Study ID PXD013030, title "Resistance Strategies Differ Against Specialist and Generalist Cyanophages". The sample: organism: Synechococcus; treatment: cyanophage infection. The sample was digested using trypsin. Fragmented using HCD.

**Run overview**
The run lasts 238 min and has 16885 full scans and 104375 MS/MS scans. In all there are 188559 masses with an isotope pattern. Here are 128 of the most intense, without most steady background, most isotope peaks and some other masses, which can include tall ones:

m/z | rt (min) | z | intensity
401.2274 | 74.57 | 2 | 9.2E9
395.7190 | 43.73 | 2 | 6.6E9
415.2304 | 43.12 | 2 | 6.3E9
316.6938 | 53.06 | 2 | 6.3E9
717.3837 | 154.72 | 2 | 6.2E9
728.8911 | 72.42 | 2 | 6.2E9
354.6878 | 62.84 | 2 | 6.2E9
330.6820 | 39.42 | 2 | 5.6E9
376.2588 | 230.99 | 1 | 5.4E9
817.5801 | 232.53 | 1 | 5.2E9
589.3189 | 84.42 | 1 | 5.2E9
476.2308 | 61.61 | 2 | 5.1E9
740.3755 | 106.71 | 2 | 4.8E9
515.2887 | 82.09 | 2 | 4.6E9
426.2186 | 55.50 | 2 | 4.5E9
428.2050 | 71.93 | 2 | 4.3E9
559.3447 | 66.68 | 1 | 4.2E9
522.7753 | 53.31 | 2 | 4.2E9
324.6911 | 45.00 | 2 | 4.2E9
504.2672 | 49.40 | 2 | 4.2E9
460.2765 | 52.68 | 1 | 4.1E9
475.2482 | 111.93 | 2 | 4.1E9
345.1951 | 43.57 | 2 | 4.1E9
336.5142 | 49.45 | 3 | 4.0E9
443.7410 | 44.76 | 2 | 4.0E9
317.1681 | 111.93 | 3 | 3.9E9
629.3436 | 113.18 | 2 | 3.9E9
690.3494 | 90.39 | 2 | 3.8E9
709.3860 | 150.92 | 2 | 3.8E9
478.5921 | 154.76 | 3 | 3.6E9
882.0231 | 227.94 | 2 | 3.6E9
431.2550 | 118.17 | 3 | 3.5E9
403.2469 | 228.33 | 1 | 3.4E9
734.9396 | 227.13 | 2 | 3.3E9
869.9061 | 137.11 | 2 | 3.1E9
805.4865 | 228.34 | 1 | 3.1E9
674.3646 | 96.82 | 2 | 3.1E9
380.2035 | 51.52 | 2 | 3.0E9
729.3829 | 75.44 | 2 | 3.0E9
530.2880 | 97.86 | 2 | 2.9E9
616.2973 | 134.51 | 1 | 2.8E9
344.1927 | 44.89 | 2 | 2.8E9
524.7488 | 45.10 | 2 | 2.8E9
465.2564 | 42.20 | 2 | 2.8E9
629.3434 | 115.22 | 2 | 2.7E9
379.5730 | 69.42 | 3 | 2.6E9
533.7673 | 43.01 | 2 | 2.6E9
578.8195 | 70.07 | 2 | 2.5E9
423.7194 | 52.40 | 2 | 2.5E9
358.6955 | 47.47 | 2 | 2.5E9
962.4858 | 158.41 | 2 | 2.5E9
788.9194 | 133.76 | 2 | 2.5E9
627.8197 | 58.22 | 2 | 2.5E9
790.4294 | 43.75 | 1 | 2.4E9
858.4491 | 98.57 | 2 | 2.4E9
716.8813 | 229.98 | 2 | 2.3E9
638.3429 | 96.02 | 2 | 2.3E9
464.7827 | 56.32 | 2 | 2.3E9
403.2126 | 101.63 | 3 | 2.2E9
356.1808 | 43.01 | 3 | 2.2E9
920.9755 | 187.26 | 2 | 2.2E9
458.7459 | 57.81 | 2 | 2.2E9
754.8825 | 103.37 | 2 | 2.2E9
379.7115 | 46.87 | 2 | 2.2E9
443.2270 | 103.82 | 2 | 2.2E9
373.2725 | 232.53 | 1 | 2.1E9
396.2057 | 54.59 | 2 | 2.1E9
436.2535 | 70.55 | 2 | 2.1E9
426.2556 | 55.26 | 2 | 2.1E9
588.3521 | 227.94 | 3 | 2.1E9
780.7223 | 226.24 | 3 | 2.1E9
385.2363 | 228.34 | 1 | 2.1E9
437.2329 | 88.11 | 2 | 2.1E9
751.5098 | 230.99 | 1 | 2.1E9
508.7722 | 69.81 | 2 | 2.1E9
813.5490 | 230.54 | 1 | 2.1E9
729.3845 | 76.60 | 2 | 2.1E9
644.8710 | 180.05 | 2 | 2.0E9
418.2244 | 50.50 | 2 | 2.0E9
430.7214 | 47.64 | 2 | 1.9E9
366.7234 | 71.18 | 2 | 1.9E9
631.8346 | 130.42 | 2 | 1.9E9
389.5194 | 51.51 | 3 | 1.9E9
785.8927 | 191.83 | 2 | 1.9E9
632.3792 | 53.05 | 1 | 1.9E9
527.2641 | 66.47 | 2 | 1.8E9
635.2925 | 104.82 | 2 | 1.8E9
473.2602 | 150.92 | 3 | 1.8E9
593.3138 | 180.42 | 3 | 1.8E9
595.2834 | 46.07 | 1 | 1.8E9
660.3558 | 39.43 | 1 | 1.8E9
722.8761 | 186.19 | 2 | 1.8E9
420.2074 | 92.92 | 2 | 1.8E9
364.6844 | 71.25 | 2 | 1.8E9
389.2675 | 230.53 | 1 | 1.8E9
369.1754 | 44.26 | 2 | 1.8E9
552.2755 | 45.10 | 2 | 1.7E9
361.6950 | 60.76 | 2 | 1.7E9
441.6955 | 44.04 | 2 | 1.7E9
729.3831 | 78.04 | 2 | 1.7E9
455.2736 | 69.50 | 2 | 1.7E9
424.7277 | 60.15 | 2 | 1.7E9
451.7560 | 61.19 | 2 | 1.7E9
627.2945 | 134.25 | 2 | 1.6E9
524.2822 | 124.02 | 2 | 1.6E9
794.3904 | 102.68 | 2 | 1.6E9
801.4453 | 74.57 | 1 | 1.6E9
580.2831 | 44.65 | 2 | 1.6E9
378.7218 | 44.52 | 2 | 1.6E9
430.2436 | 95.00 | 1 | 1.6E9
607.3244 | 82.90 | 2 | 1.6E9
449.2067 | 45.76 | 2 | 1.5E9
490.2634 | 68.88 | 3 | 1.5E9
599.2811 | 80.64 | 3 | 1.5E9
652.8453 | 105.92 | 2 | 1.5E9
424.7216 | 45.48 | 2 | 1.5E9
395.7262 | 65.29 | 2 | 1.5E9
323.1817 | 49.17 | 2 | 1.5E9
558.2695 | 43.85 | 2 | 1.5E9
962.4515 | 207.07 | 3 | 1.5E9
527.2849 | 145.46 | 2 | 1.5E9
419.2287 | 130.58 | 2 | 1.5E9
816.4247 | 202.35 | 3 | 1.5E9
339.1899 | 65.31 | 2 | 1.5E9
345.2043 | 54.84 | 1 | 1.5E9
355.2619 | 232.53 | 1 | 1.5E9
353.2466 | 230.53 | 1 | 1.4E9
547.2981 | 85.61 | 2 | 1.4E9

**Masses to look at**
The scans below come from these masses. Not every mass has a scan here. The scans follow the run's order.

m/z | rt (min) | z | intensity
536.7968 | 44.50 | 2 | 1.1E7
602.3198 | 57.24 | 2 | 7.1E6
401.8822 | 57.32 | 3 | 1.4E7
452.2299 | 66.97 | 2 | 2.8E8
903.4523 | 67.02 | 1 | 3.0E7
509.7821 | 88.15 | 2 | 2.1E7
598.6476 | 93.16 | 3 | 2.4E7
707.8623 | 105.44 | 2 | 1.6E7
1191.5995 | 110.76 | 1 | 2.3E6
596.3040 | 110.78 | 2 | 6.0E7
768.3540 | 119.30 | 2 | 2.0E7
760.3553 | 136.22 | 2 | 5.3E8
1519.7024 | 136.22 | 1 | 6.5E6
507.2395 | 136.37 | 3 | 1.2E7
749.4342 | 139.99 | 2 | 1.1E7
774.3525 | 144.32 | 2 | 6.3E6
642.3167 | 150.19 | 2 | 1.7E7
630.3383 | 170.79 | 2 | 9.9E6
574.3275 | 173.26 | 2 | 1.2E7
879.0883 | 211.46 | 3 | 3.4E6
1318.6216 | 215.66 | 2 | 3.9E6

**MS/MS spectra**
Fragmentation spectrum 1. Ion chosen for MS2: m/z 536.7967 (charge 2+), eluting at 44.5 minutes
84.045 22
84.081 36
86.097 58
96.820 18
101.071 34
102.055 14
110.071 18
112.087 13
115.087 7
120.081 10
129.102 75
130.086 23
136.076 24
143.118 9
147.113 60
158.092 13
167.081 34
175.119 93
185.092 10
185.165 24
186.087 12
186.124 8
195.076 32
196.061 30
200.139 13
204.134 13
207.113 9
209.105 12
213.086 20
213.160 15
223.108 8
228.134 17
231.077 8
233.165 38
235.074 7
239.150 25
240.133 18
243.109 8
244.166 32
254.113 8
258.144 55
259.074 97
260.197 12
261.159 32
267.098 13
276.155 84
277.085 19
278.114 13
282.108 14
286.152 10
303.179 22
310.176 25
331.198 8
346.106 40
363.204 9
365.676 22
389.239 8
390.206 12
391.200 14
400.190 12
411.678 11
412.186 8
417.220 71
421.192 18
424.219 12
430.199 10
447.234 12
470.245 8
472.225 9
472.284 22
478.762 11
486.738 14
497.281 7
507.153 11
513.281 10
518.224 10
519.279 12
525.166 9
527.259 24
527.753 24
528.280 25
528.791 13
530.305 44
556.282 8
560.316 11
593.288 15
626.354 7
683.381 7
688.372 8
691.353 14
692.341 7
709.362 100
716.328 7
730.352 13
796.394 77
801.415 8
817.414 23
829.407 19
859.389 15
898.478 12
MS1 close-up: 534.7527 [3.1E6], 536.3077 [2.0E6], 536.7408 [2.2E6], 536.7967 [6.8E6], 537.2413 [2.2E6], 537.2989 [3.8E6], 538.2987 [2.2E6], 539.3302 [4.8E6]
Peptide call: VREQLGSQR 99%
Peak assignments:
* 84.045 = immonium E-H2O
* 86.097 = immonium L/I
* 101.071 = immonium Q
* 102.055 = immonium E
* 112.087 = immonium R-NH3
* 158.092 = y1-NH3
* 175.119 = y1
* 239.150 = b2-NH3
* 286.152 = y2-NH3
* 303.179 = y2
* 390.206 = y3
* 430.199 = y4-NH3
* 447.234 = y4
* 513.281 = b4
* 528.280 = precursor-NH3 2+
* 560.316 = y5
* 626.354 = b5
* 683.381 = b6
* 688.372 = y6
* 817.414 = y7
* 898.478 = b8

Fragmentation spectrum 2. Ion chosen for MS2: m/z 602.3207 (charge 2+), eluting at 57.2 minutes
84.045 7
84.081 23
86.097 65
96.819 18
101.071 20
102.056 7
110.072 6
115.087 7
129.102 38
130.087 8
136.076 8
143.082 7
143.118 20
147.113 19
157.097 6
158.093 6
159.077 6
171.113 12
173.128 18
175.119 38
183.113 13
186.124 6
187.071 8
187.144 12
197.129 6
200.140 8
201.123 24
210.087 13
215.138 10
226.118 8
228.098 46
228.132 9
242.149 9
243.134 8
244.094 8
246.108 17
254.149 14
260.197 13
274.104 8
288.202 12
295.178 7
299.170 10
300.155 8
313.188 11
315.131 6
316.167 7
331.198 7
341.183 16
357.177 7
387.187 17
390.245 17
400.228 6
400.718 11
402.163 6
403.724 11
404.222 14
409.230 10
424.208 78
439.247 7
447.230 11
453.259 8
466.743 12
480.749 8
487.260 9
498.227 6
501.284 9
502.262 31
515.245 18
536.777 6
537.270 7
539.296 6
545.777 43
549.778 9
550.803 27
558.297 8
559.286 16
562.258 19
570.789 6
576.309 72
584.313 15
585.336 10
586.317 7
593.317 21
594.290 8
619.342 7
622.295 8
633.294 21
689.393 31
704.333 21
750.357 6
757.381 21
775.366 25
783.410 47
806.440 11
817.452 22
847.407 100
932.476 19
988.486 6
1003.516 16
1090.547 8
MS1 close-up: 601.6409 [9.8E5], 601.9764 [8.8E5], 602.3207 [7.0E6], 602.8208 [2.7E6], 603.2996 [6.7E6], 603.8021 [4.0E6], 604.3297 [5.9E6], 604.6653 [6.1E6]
Peptide call: LSADQIGESRK 99%
Peak assignments:
* 84.045 = immonium E-H2O
* 84.081 = immonium K-NH3
* 86.097 = immonium L/I
* 101.071 = immonium Q
* 102.056 = immonium E
* 129.102 = y1-H2O
* 130.087 = y1-NH3
* 147.113 = y1
* 173.128 = a2
* 183.113 = b2-H2O
* 201.123 = b2
* 254.149 = b3-H2O
* 274.104 = SAD internal
* 299.170 = QIG internal
* 300.155 = IGE internal
* 315.131 = ADQ internal
* 357.177 = DQI internal
* 387.187 = b4
* 390.245 = y3
* 400.228 = y7-H2O 2+
* 400.718 = y7-NH3 2+
* 402.163 = SADQ internal
* 409.230 = y7 2+
* 466.743 = y8 2+
* 502.262 = y9 2+
* 515.245 = b5
* 536.777 = y10-H2O 2+
* 545.777 = y10 2+
* 558.297 = y5-H2O
* 559.286 = y5-NH3
* 576.309 = y5
* 593.317 = precursor-H2O 2+
* 689.393 = y6
* 817.452 = y7
* 932.476 = y8
* 1003.516 = y9
* 1090.547 = y10
Likely co-fragmented peptide: GSTLPQAM[Oxidation]ATGR (2+, m/z 603.30): y1 175.119, b3 246.108, y4 404.222, y6 622.295, y7 750.357, y8 847.407

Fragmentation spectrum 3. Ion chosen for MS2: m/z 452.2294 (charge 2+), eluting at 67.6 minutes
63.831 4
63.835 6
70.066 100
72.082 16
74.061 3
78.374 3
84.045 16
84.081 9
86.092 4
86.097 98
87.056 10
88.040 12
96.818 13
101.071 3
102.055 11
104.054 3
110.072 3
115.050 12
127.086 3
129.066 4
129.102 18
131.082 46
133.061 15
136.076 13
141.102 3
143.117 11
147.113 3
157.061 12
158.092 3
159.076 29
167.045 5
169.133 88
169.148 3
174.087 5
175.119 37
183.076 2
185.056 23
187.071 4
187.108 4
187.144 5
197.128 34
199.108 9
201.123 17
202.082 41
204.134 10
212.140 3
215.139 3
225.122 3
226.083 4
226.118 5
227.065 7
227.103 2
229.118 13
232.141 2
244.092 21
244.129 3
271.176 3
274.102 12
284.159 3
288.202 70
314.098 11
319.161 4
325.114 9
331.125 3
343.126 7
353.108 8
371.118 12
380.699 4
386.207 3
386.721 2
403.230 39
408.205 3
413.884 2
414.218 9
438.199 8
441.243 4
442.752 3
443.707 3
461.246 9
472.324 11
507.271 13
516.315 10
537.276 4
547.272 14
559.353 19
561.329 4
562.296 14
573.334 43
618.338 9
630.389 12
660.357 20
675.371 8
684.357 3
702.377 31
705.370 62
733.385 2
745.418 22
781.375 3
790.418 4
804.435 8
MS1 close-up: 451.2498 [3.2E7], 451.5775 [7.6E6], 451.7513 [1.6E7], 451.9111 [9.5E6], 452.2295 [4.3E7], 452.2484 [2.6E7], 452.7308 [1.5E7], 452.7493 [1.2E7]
Peptide call: SNEGIDLR 99%
Peak assignments:
* 84.045 = immonium E-H2O
* 86.097 = immonium L/I
* 87.056 = immonium N
* 88.040 = immonium D
* 102.055 = immonium E
* 158.092 = y1-NH3
* 174.087 = a2
* 175.119 = y1
* 185.056 = b2-NH3
* 202.082 = b2
* 271.176 = y2-NH3
* 288.202 = y2
* 314.098 = b3-NH3
* 331.125 = b3
* 371.118 = b4-NH3
* 386.207 = y3-NH3
* 403.230 = y3
* 516.315 = y4
* 573.334 = y5
* 702.377 = y6

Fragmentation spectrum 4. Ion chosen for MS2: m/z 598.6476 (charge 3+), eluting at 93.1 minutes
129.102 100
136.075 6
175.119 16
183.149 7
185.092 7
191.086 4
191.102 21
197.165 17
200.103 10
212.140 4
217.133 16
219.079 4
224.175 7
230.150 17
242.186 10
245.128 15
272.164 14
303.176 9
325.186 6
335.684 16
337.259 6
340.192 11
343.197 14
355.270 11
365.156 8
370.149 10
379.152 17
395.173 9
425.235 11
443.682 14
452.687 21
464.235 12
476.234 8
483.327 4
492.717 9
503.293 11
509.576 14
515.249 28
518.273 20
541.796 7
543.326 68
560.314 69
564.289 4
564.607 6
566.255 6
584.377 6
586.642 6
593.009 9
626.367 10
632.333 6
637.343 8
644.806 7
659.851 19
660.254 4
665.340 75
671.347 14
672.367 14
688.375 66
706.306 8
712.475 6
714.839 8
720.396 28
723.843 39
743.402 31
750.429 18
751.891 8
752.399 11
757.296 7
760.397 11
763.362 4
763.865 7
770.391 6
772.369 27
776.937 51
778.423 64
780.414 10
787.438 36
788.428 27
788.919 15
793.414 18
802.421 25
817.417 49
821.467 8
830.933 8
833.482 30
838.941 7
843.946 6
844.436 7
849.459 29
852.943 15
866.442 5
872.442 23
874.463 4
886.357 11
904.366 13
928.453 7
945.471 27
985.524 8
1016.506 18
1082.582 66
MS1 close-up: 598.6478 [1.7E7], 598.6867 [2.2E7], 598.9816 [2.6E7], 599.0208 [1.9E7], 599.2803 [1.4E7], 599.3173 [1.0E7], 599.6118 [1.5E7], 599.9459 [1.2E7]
Peptide call: RPTYFIAQGQRPSTTA 99%
Peak assignments:
* 136.075 = immonium Y
* 191.102 = y2
* 425.235 = b7 2+
* 464.235 = y9-H2O 2+
* 476.234 = y5
* 518.273 = b4
* 632.333 = y6
* 637.343 = a5
* 659.851 = b11 2+
* 665.340 = b5
* 750.429 = a6
* 751.891 = b13 2+
* 752.399 = b13 2+ isotope
* 760.397 = y7
* 778.423 = b6
* 793.414 = b14-H2O 2+
* 802.421 = b14 2+
* 817.417 = y8
* 821.467 = a7
* 843.946 = b15-H2O 2+
* 844.436 = b15-NH3 2+
* 849.459 = b7
* 852.943 = b15 2+
* 928.453 = y9-NH3
* 945.471 = y9
* 1016.506 = y10
Likely co-fragmented peptide: KLIGATKPLEAEPGTIR (3+, m/z 598.69): y1 175.119, b2 242.186, b3 355.270, b5 483.327, y5 543.326, b6 584.377, y6 672.367, b7 712.475, y7 743.402, y8 872.442, y9 985.524, y10 1082.582

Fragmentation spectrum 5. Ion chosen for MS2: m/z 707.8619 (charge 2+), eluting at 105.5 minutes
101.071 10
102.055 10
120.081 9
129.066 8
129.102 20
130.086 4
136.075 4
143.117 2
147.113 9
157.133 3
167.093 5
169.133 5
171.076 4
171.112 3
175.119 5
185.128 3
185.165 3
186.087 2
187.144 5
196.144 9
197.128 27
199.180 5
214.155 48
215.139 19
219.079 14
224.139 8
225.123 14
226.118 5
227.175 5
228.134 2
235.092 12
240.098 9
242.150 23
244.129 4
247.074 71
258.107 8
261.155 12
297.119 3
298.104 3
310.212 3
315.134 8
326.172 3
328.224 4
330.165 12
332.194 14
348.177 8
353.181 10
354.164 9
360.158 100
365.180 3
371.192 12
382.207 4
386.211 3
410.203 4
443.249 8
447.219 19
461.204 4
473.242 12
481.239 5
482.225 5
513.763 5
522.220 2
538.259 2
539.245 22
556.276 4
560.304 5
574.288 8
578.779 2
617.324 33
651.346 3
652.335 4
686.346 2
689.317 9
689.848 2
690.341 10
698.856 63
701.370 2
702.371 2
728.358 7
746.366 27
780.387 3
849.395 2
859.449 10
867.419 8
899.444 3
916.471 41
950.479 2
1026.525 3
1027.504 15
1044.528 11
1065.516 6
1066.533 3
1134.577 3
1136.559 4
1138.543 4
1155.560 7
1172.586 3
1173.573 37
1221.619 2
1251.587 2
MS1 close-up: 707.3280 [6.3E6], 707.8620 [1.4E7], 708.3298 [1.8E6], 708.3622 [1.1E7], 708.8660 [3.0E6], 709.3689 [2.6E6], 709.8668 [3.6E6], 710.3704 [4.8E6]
Peptide call: QIEQGLEGLDANK 99%
Peak assignments:
* 101.071 = a1
* 102.055 = immonium E
* 129.102 = y1-H2O
* 130.086 = y1-NH3
* 143.117 = GL-CO internal
* 147.113 = y1
* 171.112 = GL internal
* 186.087 = QG internal
* 214.155 = a2
* 224.139 = b2-H2O
* 225.123 = b2-NH3
* 240.098 = EQ-H2O internal
* 242.150 = b2
* 244.129 = y2-NH3
* 258.107 = EQ internal
* 261.155 = y2
* 332.194 = y3
* 353.181 = b3-H2O
* 354.164 = b3-NH3
* 371.192 = b3
* 447.219 = y4
* 481.239 = b4-H2O
* 482.225 = b4-NH3
* 513.763 = y10-H2O 2+
* 538.259 = b5-H2O
* 539.245 = b5-NH3
* 556.276 = b5
* 560.304 = y5
* 578.779 = y11-NH3 2+
* 617.324 = y6
* 651.346 = b6-H2O
* 652.335 = b6-NH3
* 698.856 = precursor-H2O 2+
* 728.358 = y7-H2O
* 746.366 = y7
* 780.387 = b7-H2O
* 859.449 = y8
* 899.444 = y9-NH3
* 916.471 = y9
* 1026.525 = y10-H2O
* 1027.504 = y10-NH3
* 1044.528 = y10
* 1065.516 = b10-H2O
* 1136.559 = b11-H2O
* 1155.560 = y11-H2O
* 1173.573 = y11
* 1251.587 = b12-NH3

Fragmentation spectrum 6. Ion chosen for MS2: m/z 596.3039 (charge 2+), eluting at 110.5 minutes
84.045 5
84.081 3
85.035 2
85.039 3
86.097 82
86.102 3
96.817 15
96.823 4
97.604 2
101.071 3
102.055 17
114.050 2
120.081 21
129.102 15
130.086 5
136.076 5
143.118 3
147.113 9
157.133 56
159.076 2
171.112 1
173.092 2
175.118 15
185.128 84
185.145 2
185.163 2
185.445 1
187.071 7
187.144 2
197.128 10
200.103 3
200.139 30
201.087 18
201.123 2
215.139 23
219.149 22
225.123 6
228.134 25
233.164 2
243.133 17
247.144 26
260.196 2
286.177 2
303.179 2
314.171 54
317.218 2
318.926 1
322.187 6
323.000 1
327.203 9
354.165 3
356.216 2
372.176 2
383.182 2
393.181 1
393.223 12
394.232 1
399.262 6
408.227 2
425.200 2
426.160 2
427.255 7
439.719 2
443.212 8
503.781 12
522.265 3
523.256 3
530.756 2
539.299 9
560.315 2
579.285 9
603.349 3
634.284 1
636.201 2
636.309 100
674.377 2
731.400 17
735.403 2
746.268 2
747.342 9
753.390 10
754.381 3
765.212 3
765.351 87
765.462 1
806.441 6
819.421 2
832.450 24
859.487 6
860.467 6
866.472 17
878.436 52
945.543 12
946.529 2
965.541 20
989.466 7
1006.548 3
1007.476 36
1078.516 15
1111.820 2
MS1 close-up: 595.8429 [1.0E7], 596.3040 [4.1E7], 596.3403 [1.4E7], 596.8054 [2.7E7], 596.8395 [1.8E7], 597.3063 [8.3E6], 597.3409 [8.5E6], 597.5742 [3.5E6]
Peptide call: LAELEGGEAFR 99%
Peak assignments:
* 84.045 = immonium E-H2O
* 86.097 = immonium L/I
* 102.055 = immonium E
* 120.081 = immonium F
* 157.133 = a2
* 159.076 = EG-CO internal
* 173.092 = AE-CO internal
* 175.118 = y1
* 185.128 = b2
* 187.071 = EG internal
* 201.087 = AE internal
* 215.139 = EL-CO internal
* 225.123 = EL-H2O internal
* 243.133 = EL internal
* 286.177 = a3
* 314.171 = b3
* 322.187 = y2
* 354.165 = ELE-H2O internal
* 372.176 = ELE internal
* 383.182 = y7 2+
* 393.223 = y3
* 399.262 = a4
* 427.255 = b4
* 439.719 = y8 2+
* 443.212 = AELE internal
* 522.265 = y4
* 530.756 = y10-H2O 2+
* 579.285 = y5
* 636.309 = y6
* 747.342 = y7-H2O
* 765.351 = y7
* 878.436 = y8
* 989.466 = y9-H2O
* 1007.476 = y9
* 1078.516 = y10

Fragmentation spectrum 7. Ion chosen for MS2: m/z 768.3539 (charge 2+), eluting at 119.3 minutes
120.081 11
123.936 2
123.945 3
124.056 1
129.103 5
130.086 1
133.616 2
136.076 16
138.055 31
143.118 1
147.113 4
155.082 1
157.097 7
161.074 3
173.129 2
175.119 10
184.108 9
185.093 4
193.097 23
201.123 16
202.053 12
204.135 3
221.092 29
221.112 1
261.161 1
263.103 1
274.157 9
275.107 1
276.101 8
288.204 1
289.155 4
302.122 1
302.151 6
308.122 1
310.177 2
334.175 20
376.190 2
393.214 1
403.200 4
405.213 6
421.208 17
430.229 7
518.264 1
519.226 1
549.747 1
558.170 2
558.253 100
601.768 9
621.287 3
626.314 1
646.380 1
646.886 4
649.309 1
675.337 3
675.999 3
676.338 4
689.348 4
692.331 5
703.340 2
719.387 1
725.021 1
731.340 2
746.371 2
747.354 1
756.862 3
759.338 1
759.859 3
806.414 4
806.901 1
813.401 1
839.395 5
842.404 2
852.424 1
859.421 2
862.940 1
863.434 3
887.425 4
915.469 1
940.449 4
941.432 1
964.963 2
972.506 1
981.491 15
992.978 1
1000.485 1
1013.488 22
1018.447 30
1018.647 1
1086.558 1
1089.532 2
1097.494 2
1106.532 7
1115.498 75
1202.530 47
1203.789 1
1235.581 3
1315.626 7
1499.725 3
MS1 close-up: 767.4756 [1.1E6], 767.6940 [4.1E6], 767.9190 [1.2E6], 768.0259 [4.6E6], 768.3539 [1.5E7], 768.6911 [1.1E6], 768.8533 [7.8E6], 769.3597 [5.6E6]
Peptide call: none found

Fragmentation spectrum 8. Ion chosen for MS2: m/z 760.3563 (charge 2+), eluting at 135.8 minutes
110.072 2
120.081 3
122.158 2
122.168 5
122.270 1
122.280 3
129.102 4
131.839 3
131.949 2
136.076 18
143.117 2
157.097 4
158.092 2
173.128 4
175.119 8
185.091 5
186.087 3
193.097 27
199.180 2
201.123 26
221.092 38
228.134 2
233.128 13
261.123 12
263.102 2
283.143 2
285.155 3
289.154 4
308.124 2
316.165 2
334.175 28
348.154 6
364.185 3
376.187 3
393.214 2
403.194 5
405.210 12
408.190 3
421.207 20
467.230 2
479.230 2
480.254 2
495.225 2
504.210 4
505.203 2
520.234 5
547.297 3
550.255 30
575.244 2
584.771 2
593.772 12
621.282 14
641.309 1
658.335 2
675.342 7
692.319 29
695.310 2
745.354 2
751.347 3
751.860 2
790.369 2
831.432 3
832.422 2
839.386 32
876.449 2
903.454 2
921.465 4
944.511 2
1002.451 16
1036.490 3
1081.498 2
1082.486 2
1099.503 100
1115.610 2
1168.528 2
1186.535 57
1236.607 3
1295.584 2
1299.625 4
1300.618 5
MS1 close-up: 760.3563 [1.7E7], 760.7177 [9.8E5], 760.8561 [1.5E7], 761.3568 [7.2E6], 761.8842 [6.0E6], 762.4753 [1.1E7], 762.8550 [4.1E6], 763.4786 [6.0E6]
Peptide call: GYISPYFATDTER 99%
Peak assignments:
* 120.081 = immonium F
* 136.076 = immonium Y
* 157.097 = SP-CO internal
* 158.092 = y1-NH3
* 173.128 = IS-CO internal
* 175.119 = y1
* 185.091 = SP internal
* 193.097 = a2
* 201.123 = IS internal
* 221.092 = b2
* 233.128 = PY-CO internal
* 261.123 = PY internal
* 316.165 = b3-H2O
* 334.175 = b3
* 348.154 = SPY internal
* 364.185 = YIS internal
* 393.214 = a4
* 403.194 = b4-H2O
* 405.210 = y3
* 408.190 = PYF internal
* 421.207 = b4
* 479.230 = PYFA internal
* 495.225 = SPYF internal
* 520.234 = y4
* 550.255 = y9 2+
* 584.771 = y10-H2O 2+
* 593.772 = y10 2+
* 621.282 = y5
* 641.309 = y11-H2O 2+
* 692.319 = y6
* 751.347 = precursor-H2O 2+
* 839.386 = y7
* 1002.451 = y8
* 1081.498 = y9-H2O
* 1082.486 = y9-NH3
* 1099.503 = y9
* 1168.528 = y10-H2O
* 1186.535 = y10
* 1299.625 = y11
* 1300.618 = y11 isotope

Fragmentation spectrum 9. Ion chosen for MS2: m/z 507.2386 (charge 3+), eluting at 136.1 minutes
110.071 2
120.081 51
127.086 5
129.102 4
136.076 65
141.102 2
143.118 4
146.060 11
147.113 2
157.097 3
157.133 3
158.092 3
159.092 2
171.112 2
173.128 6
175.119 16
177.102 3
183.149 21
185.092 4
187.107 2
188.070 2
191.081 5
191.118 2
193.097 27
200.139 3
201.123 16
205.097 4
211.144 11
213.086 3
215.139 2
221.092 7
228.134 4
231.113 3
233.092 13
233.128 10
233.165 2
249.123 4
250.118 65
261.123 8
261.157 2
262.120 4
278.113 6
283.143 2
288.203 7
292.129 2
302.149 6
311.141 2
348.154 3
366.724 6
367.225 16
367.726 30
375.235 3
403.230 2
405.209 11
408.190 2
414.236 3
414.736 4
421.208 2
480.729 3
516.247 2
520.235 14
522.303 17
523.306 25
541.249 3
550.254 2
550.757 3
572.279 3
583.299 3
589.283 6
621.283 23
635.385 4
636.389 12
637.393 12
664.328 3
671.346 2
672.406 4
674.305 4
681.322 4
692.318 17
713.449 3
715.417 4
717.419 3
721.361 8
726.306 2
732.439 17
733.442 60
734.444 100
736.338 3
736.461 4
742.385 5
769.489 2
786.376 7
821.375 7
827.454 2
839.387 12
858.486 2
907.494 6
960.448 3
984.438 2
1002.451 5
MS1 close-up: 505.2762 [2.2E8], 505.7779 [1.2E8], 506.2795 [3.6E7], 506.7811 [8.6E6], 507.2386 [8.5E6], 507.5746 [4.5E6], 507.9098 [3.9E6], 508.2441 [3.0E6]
The same neutral mass as scan 8, at another charge and at about the same time. Shared peaks include that scan's y1, y3, y4, y5, y6, y7, y8 and y9 2+.
Peptide call: GYISPYFATDTER 99%
Peak assignments:
* 120.081 = immonium F
* 136.076 = immonium Y
* 158.092 = y1-NH3
* 175.119 = y1
* 193.097 = a2
* 221.092 = b2
* 311.141 = y5 2+
* 348.154 = SPY internal
* 405.209 = y3
* 408.190 = PYF internal
* 421.208 = b4
* 520.235 = y4
* 541.249 = y9-H2O 2+
* 550.254 = y9 2+
* 550.757 = y9 2+ isotope
* 621.283 = y5
* 674.305 = y6-H2O
* 681.322 = b6
* 692.318 = y6
* 821.375 = y7-H2O
* 839.387 = y7
* 984.438 = y8-H2O
* 1002.451 = y8

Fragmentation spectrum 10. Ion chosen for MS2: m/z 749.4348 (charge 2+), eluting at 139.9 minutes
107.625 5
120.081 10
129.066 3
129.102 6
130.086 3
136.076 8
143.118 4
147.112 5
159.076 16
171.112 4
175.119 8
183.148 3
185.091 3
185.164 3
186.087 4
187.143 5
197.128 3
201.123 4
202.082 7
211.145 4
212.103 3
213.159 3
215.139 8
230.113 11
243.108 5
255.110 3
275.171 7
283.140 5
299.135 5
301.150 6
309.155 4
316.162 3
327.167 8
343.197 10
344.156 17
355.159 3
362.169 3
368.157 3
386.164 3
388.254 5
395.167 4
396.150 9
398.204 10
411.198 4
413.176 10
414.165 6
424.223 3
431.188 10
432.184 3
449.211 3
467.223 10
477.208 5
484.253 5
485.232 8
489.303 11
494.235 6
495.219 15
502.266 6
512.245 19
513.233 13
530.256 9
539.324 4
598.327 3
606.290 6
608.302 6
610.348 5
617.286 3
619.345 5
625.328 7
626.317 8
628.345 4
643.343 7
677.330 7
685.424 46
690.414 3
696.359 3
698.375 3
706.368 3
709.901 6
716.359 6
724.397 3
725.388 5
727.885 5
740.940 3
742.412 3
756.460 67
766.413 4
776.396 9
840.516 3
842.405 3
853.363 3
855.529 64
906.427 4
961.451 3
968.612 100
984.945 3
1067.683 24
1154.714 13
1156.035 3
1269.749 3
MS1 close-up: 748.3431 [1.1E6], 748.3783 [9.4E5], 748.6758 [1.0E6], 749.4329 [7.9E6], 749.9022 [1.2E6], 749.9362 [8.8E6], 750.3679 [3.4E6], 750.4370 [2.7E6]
Peptide call: TGANSVLVAPVTLGAK 99%
Peak assignments:
* 129.066 = GA internal
* 129.102 = y1-H2O
* 130.086 = y1-NH3
* 143.118 = VA-CO internal
* 147.112 = y1
* 159.076 = b2
* 171.112 = VA internal
* 185.164 = VL-CO internal
* 186.087 = AN internal
* 187.143 = TL-CO internal
* 197.128 = PV internal
* 201.123 = y2-NH3
* 202.082 = NS internal
* 212.103 = b3-H2O
* 213.159 = VL internal
* 215.139 = TL internal
* 230.113 = b3
* 243.108 = GAN internal
* 275.171 = y3
* 283.140 = NSV-H2O internal
* 301.150 = NSV internal
* 316.162 = a4
* 343.197 = TLGA internal
* 344.156 = b4
* 388.254 = y4
* 413.176 = b5-H2O
* 414.165 = b5-NH3
* 431.188 = b5
* 489.303 = y5
* 512.245 = b6-H2O
* 513.233 = b6-NH3
* 530.256 = b6
* 625.328 = b7-H2O
* 626.317 = b7-NH3
* 643.343 = b7
* 685.424 = y7
* 724.397 = b8-H2O
* 725.388 = b8-NH3
* 742.412 = b8
* 756.460 = y8
* 855.529 = y9
* 968.612 = y10
* 1067.683 = y11
* 1154.714 = y12

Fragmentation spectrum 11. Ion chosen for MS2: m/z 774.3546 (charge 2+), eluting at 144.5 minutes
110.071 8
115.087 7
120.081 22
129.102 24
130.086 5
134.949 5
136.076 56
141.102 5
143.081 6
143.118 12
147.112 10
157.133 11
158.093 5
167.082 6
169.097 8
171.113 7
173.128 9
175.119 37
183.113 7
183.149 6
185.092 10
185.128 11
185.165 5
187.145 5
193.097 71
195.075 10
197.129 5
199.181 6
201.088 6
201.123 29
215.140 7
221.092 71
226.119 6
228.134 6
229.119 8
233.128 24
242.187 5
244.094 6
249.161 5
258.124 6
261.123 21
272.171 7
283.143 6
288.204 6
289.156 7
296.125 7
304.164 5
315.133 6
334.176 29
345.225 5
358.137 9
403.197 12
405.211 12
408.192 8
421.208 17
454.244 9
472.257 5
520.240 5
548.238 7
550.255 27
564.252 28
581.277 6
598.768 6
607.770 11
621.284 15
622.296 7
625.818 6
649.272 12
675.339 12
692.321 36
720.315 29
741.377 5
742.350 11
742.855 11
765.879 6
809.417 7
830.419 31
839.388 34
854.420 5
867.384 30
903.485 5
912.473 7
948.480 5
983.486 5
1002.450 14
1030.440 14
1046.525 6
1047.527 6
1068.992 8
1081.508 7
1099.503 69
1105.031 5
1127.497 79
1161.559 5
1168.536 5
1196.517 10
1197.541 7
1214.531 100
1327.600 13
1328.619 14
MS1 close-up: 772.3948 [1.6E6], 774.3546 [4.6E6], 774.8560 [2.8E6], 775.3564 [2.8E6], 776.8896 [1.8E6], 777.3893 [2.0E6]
Peptide call: GYISPYFAT[Formyl]DTER 30% or GYIS[Formyl]PYFATDTER 10%
Peak assignments, assuming the first:
* 120.081 = immonium F
* 136.076 = immonium Y
* 158.093 = y1-NH3
* 167.082 = SP-H2O internal
* 173.128 = IS-CO internal
* 175.119 = y1
* 183.113 = IS-H2O internal
* 185.092 = SP internal
* 193.097 = a2
* 201.088 = AT[Formyl] internal
* 201.123 = IS internal
* 221.092 = b2
* 233.128 = PY-CO internal
* 261.123 = PY internal
* 304.164 = y2
* 334.176 = b3
* 403.197 = b4-H2O
* 405.211 = y3
* 408.192 = PYF internal
* 421.208 = b4
* 520.240 = y4
* 564.252 = y9 2+
* 598.768 = y10-H2O 2+
* 607.770 = y10 2+
* 649.272 = y5
* 720.315 = y6
* 867.384 = y7
* 1030.440 = y8
* 1127.497 = y9
* 1196.517 = y10-H2O
* 1214.531 = y10

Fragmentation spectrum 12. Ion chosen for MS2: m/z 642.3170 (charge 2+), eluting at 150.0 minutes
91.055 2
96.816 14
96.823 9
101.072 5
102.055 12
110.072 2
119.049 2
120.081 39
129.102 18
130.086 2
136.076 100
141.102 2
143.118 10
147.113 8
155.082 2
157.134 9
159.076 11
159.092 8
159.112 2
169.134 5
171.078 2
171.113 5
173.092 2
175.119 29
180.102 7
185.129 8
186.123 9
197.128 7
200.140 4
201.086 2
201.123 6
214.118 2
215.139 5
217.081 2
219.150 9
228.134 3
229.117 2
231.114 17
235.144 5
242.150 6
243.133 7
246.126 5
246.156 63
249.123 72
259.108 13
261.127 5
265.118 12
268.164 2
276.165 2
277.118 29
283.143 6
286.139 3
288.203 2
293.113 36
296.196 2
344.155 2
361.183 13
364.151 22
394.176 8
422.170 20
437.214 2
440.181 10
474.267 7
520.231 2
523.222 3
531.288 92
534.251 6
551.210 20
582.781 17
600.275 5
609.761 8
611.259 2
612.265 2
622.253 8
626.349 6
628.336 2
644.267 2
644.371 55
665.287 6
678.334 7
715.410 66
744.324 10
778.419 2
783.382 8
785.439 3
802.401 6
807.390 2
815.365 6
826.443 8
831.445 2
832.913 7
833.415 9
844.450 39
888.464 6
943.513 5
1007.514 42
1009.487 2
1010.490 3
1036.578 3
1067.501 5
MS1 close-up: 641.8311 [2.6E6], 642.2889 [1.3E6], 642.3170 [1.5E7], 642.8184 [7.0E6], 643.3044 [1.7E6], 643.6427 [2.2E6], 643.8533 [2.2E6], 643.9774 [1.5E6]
Peptide call: EFYEALGLDAR 99%
Peak assignments:
* 102.055 = a1
* 120.081 = immonium F
* 136.076 = immonium Y
* 143.118 = LG-CO internal
* 157.134 = AL-CO internal
* 171.113 = LG internal
* 173.092 = EA-CO internal
* 175.119 = y1
* 185.129 = AL internal
* 201.086 = EA internal
* 201.123 = LD-CO internal
* 229.117 = LD internal
* 242.150 = ALG internal
* 246.156 = y2
* 249.123 = a2
* 259.108 = b2-H2O
* 265.118 = YE-CO internal
* 277.118 = b2
* 286.139 = GLD internal
* 293.113 = YE internal
* 344.155 = y3-NH3
* 361.183 = y3
* 364.151 = YEA internal
* 422.170 = b3-H2O
* 440.181 = b3
* 474.267 = y4
* 531.288 = y5
* 551.210 = b4-H2O
* 622.253 = b5-H2O
* 644.371 = y6
* 715.410 = y7
* 826.443 = y8-H2O
* 844.450 = y8
* 1007.514 = y9

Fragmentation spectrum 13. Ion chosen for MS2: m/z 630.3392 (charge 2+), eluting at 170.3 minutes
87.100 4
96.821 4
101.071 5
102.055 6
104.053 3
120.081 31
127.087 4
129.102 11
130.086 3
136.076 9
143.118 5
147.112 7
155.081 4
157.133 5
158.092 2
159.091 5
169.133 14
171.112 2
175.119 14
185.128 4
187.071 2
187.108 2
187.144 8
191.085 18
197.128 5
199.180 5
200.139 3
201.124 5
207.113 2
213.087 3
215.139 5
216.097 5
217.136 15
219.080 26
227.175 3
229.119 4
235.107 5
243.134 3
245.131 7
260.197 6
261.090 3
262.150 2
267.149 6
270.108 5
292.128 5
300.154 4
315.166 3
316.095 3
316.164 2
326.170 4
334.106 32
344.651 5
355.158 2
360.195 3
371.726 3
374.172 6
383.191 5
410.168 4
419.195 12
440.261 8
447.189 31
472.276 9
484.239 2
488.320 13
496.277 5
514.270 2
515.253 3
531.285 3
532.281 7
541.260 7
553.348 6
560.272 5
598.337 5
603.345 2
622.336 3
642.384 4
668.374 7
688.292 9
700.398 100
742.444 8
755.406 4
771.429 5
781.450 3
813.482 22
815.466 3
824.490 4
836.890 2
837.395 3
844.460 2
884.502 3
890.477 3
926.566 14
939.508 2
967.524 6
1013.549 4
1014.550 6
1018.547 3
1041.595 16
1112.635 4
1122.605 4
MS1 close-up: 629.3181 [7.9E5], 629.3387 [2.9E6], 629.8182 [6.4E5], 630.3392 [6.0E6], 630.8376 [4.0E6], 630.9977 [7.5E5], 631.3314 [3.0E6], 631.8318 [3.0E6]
Peptide call: M[Oxidation]ADLIPDLISR 99%
Peak assignments:
* 104.053 = immonium M
* 155.081 = b2-CH4SO
* 158.092 = y1-NH3
* 175.119 = y1
* 187.071 = AD internal
* 191.085 = a2
* 199.180 = LI-CO internal
* 201.124 = IS internal
* 213.087 = PD internal
* 219.080 = b2
* 227.175 = LI internal
* 229.119 = DL internal
* 262.150 = y2
* 270.108 = b3-CH4SO
* 300.154 = ADL internal
* 316.095 = b3-H2O
* 326.170 = IPD internal
* 334.106 = b3
* 383.191 = b4-CH4SO
* 419.195 = a4
* 447.189 = b4
* 488.320 = y4
* 496.277 = b5-CH4SO
* 532.281 = a5
* 560.272 = b5
* 598.337 = precursor-CH4SO 2+
* 603.345 = y5
* 700.398 = y6
* 813.482 = y7
* 926.566 = y8
* 1041.595 = y9
* 1112.635 = y10
Likely co-fragmented peptide: FFDALDLPPAR (2+, m/z 631.33): b3 410.168, y4 440.261, y5 553.348, y6 668.374, y7 781.450, y9 967.524

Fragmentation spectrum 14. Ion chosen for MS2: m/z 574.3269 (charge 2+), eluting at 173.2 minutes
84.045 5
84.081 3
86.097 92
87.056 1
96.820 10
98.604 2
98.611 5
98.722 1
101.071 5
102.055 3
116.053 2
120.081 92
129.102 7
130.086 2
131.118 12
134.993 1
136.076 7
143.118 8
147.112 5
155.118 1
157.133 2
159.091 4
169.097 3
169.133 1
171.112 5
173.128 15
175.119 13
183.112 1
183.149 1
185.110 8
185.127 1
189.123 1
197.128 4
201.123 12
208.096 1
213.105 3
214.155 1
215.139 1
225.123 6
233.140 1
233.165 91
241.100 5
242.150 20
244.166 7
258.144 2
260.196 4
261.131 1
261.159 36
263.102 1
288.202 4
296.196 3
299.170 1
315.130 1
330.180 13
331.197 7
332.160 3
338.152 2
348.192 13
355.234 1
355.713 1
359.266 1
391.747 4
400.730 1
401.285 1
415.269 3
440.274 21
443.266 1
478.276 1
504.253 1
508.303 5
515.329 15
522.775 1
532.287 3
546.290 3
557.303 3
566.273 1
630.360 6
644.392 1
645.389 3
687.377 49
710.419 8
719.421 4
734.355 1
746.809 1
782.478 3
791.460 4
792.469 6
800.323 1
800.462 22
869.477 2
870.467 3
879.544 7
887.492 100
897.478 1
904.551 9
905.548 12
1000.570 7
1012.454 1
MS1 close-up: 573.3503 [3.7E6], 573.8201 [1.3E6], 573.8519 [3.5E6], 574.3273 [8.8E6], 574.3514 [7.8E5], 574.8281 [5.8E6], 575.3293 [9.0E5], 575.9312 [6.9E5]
Peptide call: FLSLGDNLLR 99%
Peak assignments:
* 86.097 = immonium L/I
* 87.056 = immonium N
* 120.081 = immonium F
* 143.118 = LG-CO internal
* 171.112 = LG internal
* 173.128 = LS-CO internal
* 175.119 = y1
* 183.112 = LS-H2O internal
* 201.123 = LS internal
* 233.165 = a2
* 258.144 = SLG internal
* 261.159 = b2
* 288.202 = y2
* 330.180 = b3-H2O
* 348.192 = b3
* 400.730 = y7 2+
* 401.285 = y3
* 443.266 = b4-H2O
* 515.329 = y4
* 630.360 = y5
* 687.377 = y6
* 800.462 = y7
* 869.477 = y8-H2O
* 870.467 = y8-NH3
* 887.492 = y8
* 1000.570 = y9

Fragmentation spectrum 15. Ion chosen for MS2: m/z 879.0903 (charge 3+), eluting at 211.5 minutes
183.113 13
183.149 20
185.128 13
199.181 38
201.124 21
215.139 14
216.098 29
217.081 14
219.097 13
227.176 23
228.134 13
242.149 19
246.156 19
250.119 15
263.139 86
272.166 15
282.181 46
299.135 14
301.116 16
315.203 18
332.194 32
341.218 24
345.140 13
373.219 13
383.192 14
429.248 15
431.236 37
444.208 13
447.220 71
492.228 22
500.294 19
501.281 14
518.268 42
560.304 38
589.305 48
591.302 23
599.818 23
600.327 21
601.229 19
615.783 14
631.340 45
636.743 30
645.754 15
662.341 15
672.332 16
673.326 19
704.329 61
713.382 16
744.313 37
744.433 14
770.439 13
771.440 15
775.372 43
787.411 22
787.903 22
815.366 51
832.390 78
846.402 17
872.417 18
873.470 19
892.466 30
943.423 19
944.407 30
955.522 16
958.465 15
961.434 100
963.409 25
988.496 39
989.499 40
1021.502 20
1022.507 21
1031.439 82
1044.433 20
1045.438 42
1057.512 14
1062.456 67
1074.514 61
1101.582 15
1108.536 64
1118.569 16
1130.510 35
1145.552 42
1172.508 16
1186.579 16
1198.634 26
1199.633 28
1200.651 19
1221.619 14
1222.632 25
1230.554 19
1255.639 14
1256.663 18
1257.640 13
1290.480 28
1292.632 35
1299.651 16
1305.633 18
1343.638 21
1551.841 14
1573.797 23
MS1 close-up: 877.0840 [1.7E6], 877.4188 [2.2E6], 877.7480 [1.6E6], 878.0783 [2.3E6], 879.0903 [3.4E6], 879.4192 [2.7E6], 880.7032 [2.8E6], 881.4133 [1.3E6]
Peptide call: WEYQNGQGVPALFAIEQDASGQAR 99%
Peak assignments:
* 216.098 = ASG internal
* 246.156 = y2
* 282.181 = PAL internal
* 332.194 = ALF internal
* 429.248 = PALF internal
* 431.236 = y4
* 518.268 = y5
* 589.305 = y6
* 704.329 = y7
* 815.366 = y8-NH3
* 832.390 = y8
* 943.423 = y9-H2O
* 944.407 = y9-NH3
* 961.434 = y9
* 1045.438 = b9-NH3
* 1062.456 = b9
* 1074.514 = y10
* 1145.552 = y11
* 1230.554 = b11
* 1292.632 = y12
* 1343.638 = b12
* 1573.797 = y15

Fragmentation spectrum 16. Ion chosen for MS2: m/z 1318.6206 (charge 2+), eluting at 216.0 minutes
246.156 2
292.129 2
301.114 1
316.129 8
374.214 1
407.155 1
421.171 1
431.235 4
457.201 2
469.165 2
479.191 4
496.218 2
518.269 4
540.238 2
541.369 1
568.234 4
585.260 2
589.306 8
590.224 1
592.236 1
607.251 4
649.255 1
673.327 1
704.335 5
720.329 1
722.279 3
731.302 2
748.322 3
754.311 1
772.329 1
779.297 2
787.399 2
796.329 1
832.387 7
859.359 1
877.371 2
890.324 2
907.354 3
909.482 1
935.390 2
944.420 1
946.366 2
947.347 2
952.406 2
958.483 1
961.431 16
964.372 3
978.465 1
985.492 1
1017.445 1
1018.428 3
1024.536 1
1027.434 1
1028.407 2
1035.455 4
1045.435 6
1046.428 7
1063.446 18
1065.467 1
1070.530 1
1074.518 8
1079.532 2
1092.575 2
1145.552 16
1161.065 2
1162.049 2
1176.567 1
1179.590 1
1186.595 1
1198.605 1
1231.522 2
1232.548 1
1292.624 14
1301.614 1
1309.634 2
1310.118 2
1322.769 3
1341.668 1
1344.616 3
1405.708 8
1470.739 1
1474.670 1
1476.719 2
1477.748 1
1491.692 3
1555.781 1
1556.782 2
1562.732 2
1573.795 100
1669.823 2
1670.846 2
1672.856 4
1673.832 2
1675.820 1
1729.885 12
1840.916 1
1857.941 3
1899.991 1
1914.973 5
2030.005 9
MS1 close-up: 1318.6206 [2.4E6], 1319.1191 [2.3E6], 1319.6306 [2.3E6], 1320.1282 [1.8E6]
Against scan 15, this peptide measures about 0.98 Da heavier. The peaks in common include that scan's y6, y7, y8, y9, y10, y11, y12 and y15. Moved by the same mass: scan 15's b9 to 1063.446, b11 to 1231.522, b12 to 1344.616.
Peptide call: WEYQN[Deamidated]GQGVPALFAIEQDASGQAR 99%
Peak assignments:
* 246.156 = y2
* 292.129 = YQ internal
* 301.114 = QN[Deamidated]G internal
* 316.129 = b2
* 374.214 = y3
* 407.155 = YQN[Deamidated] internal
* 421.171 = EYQ internal
* 431.235 = y4
* 479.191 = b3
* 518.269 = y5
* 589.306 = y6
* 590.224 = b4-NH3
* 607.251 = b4
* 704.335 = y7
* 722.279 = b5
* 779.297 = b6
* 787.399 = y15 2+
* 832.387 = y8
* 890.324 = b7-NH3
* 907.354 = b7
* 944.420 = y9-NH3
* 946.366 = b8-H2O
* 947.347 = b8-NH3
* 961.431 = y9
* 964.372 = b8
* 1035.455 = a9
* 1045.435 = b9-H2O
* 1046.428 = b9-NH3
* 1063.446 = b9
* 1070.530 = y21-H2O 2+
* 1074.518 = y10
* 1079.532 = y21 2+
* 1145.552 = y11
* 1161.065 = y22 2+
* 1231.522 = b11
* 1292.624 = y12
* 1309.634 = precursor-H2O 2+
* 1310.118 = precursor-NH3 2+
* 1344.616 = b12
* 1405.708 = y13
* 1474.670 = b13-NH3
* 1476.719 = y14
* 1491.692 = b13
* 1555.781 = y15-H2O
* 1556.782 = y15-NH3
* 1562.732 = b14
* 1573.795 = y15
* 1672.856 = y16
* 1675.820 = b15
* 1729.885 = y17
* 1840.916 = y18-NH3
* 1857.941 = y18
* 1914.973 = y19
* 2030.005 = y20

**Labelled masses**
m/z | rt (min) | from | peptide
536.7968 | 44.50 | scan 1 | VREQLGSQR
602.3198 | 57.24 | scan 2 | LSADQIGESRK
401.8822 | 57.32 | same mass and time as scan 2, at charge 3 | LSADQIGESRK
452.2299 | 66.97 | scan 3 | SNEGIDLR
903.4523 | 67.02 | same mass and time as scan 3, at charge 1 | SNEGIDLR
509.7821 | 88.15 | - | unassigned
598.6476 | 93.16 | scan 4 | RPTYFIAQGQRPSTTA
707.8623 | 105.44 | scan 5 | QIEQGLEGLDANK
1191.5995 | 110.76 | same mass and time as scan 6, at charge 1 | LAELEGGEAFR
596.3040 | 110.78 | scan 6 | LAELEGGEAFR
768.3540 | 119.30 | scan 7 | unassigned
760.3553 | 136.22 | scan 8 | GYISPYFATDTER
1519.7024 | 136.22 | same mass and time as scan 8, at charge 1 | GYISPYFATDTER
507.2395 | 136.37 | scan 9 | GYISPYFATDTER
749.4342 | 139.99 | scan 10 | TGANSVLVAPVTLGAK
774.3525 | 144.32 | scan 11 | GYISPYFAT[Formyl]DTER (only a guess)
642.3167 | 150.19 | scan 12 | EFYEALGLDAR
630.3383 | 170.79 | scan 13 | M[Oxidation]ADLIPDLISR
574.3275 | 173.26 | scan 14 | FLSLGDNLLR
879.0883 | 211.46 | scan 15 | WEYQNGQGVPALFAIEQDASGQAR
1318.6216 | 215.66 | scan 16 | WEYQN[Deamidated]GQGVPALFAIEQDASGQAR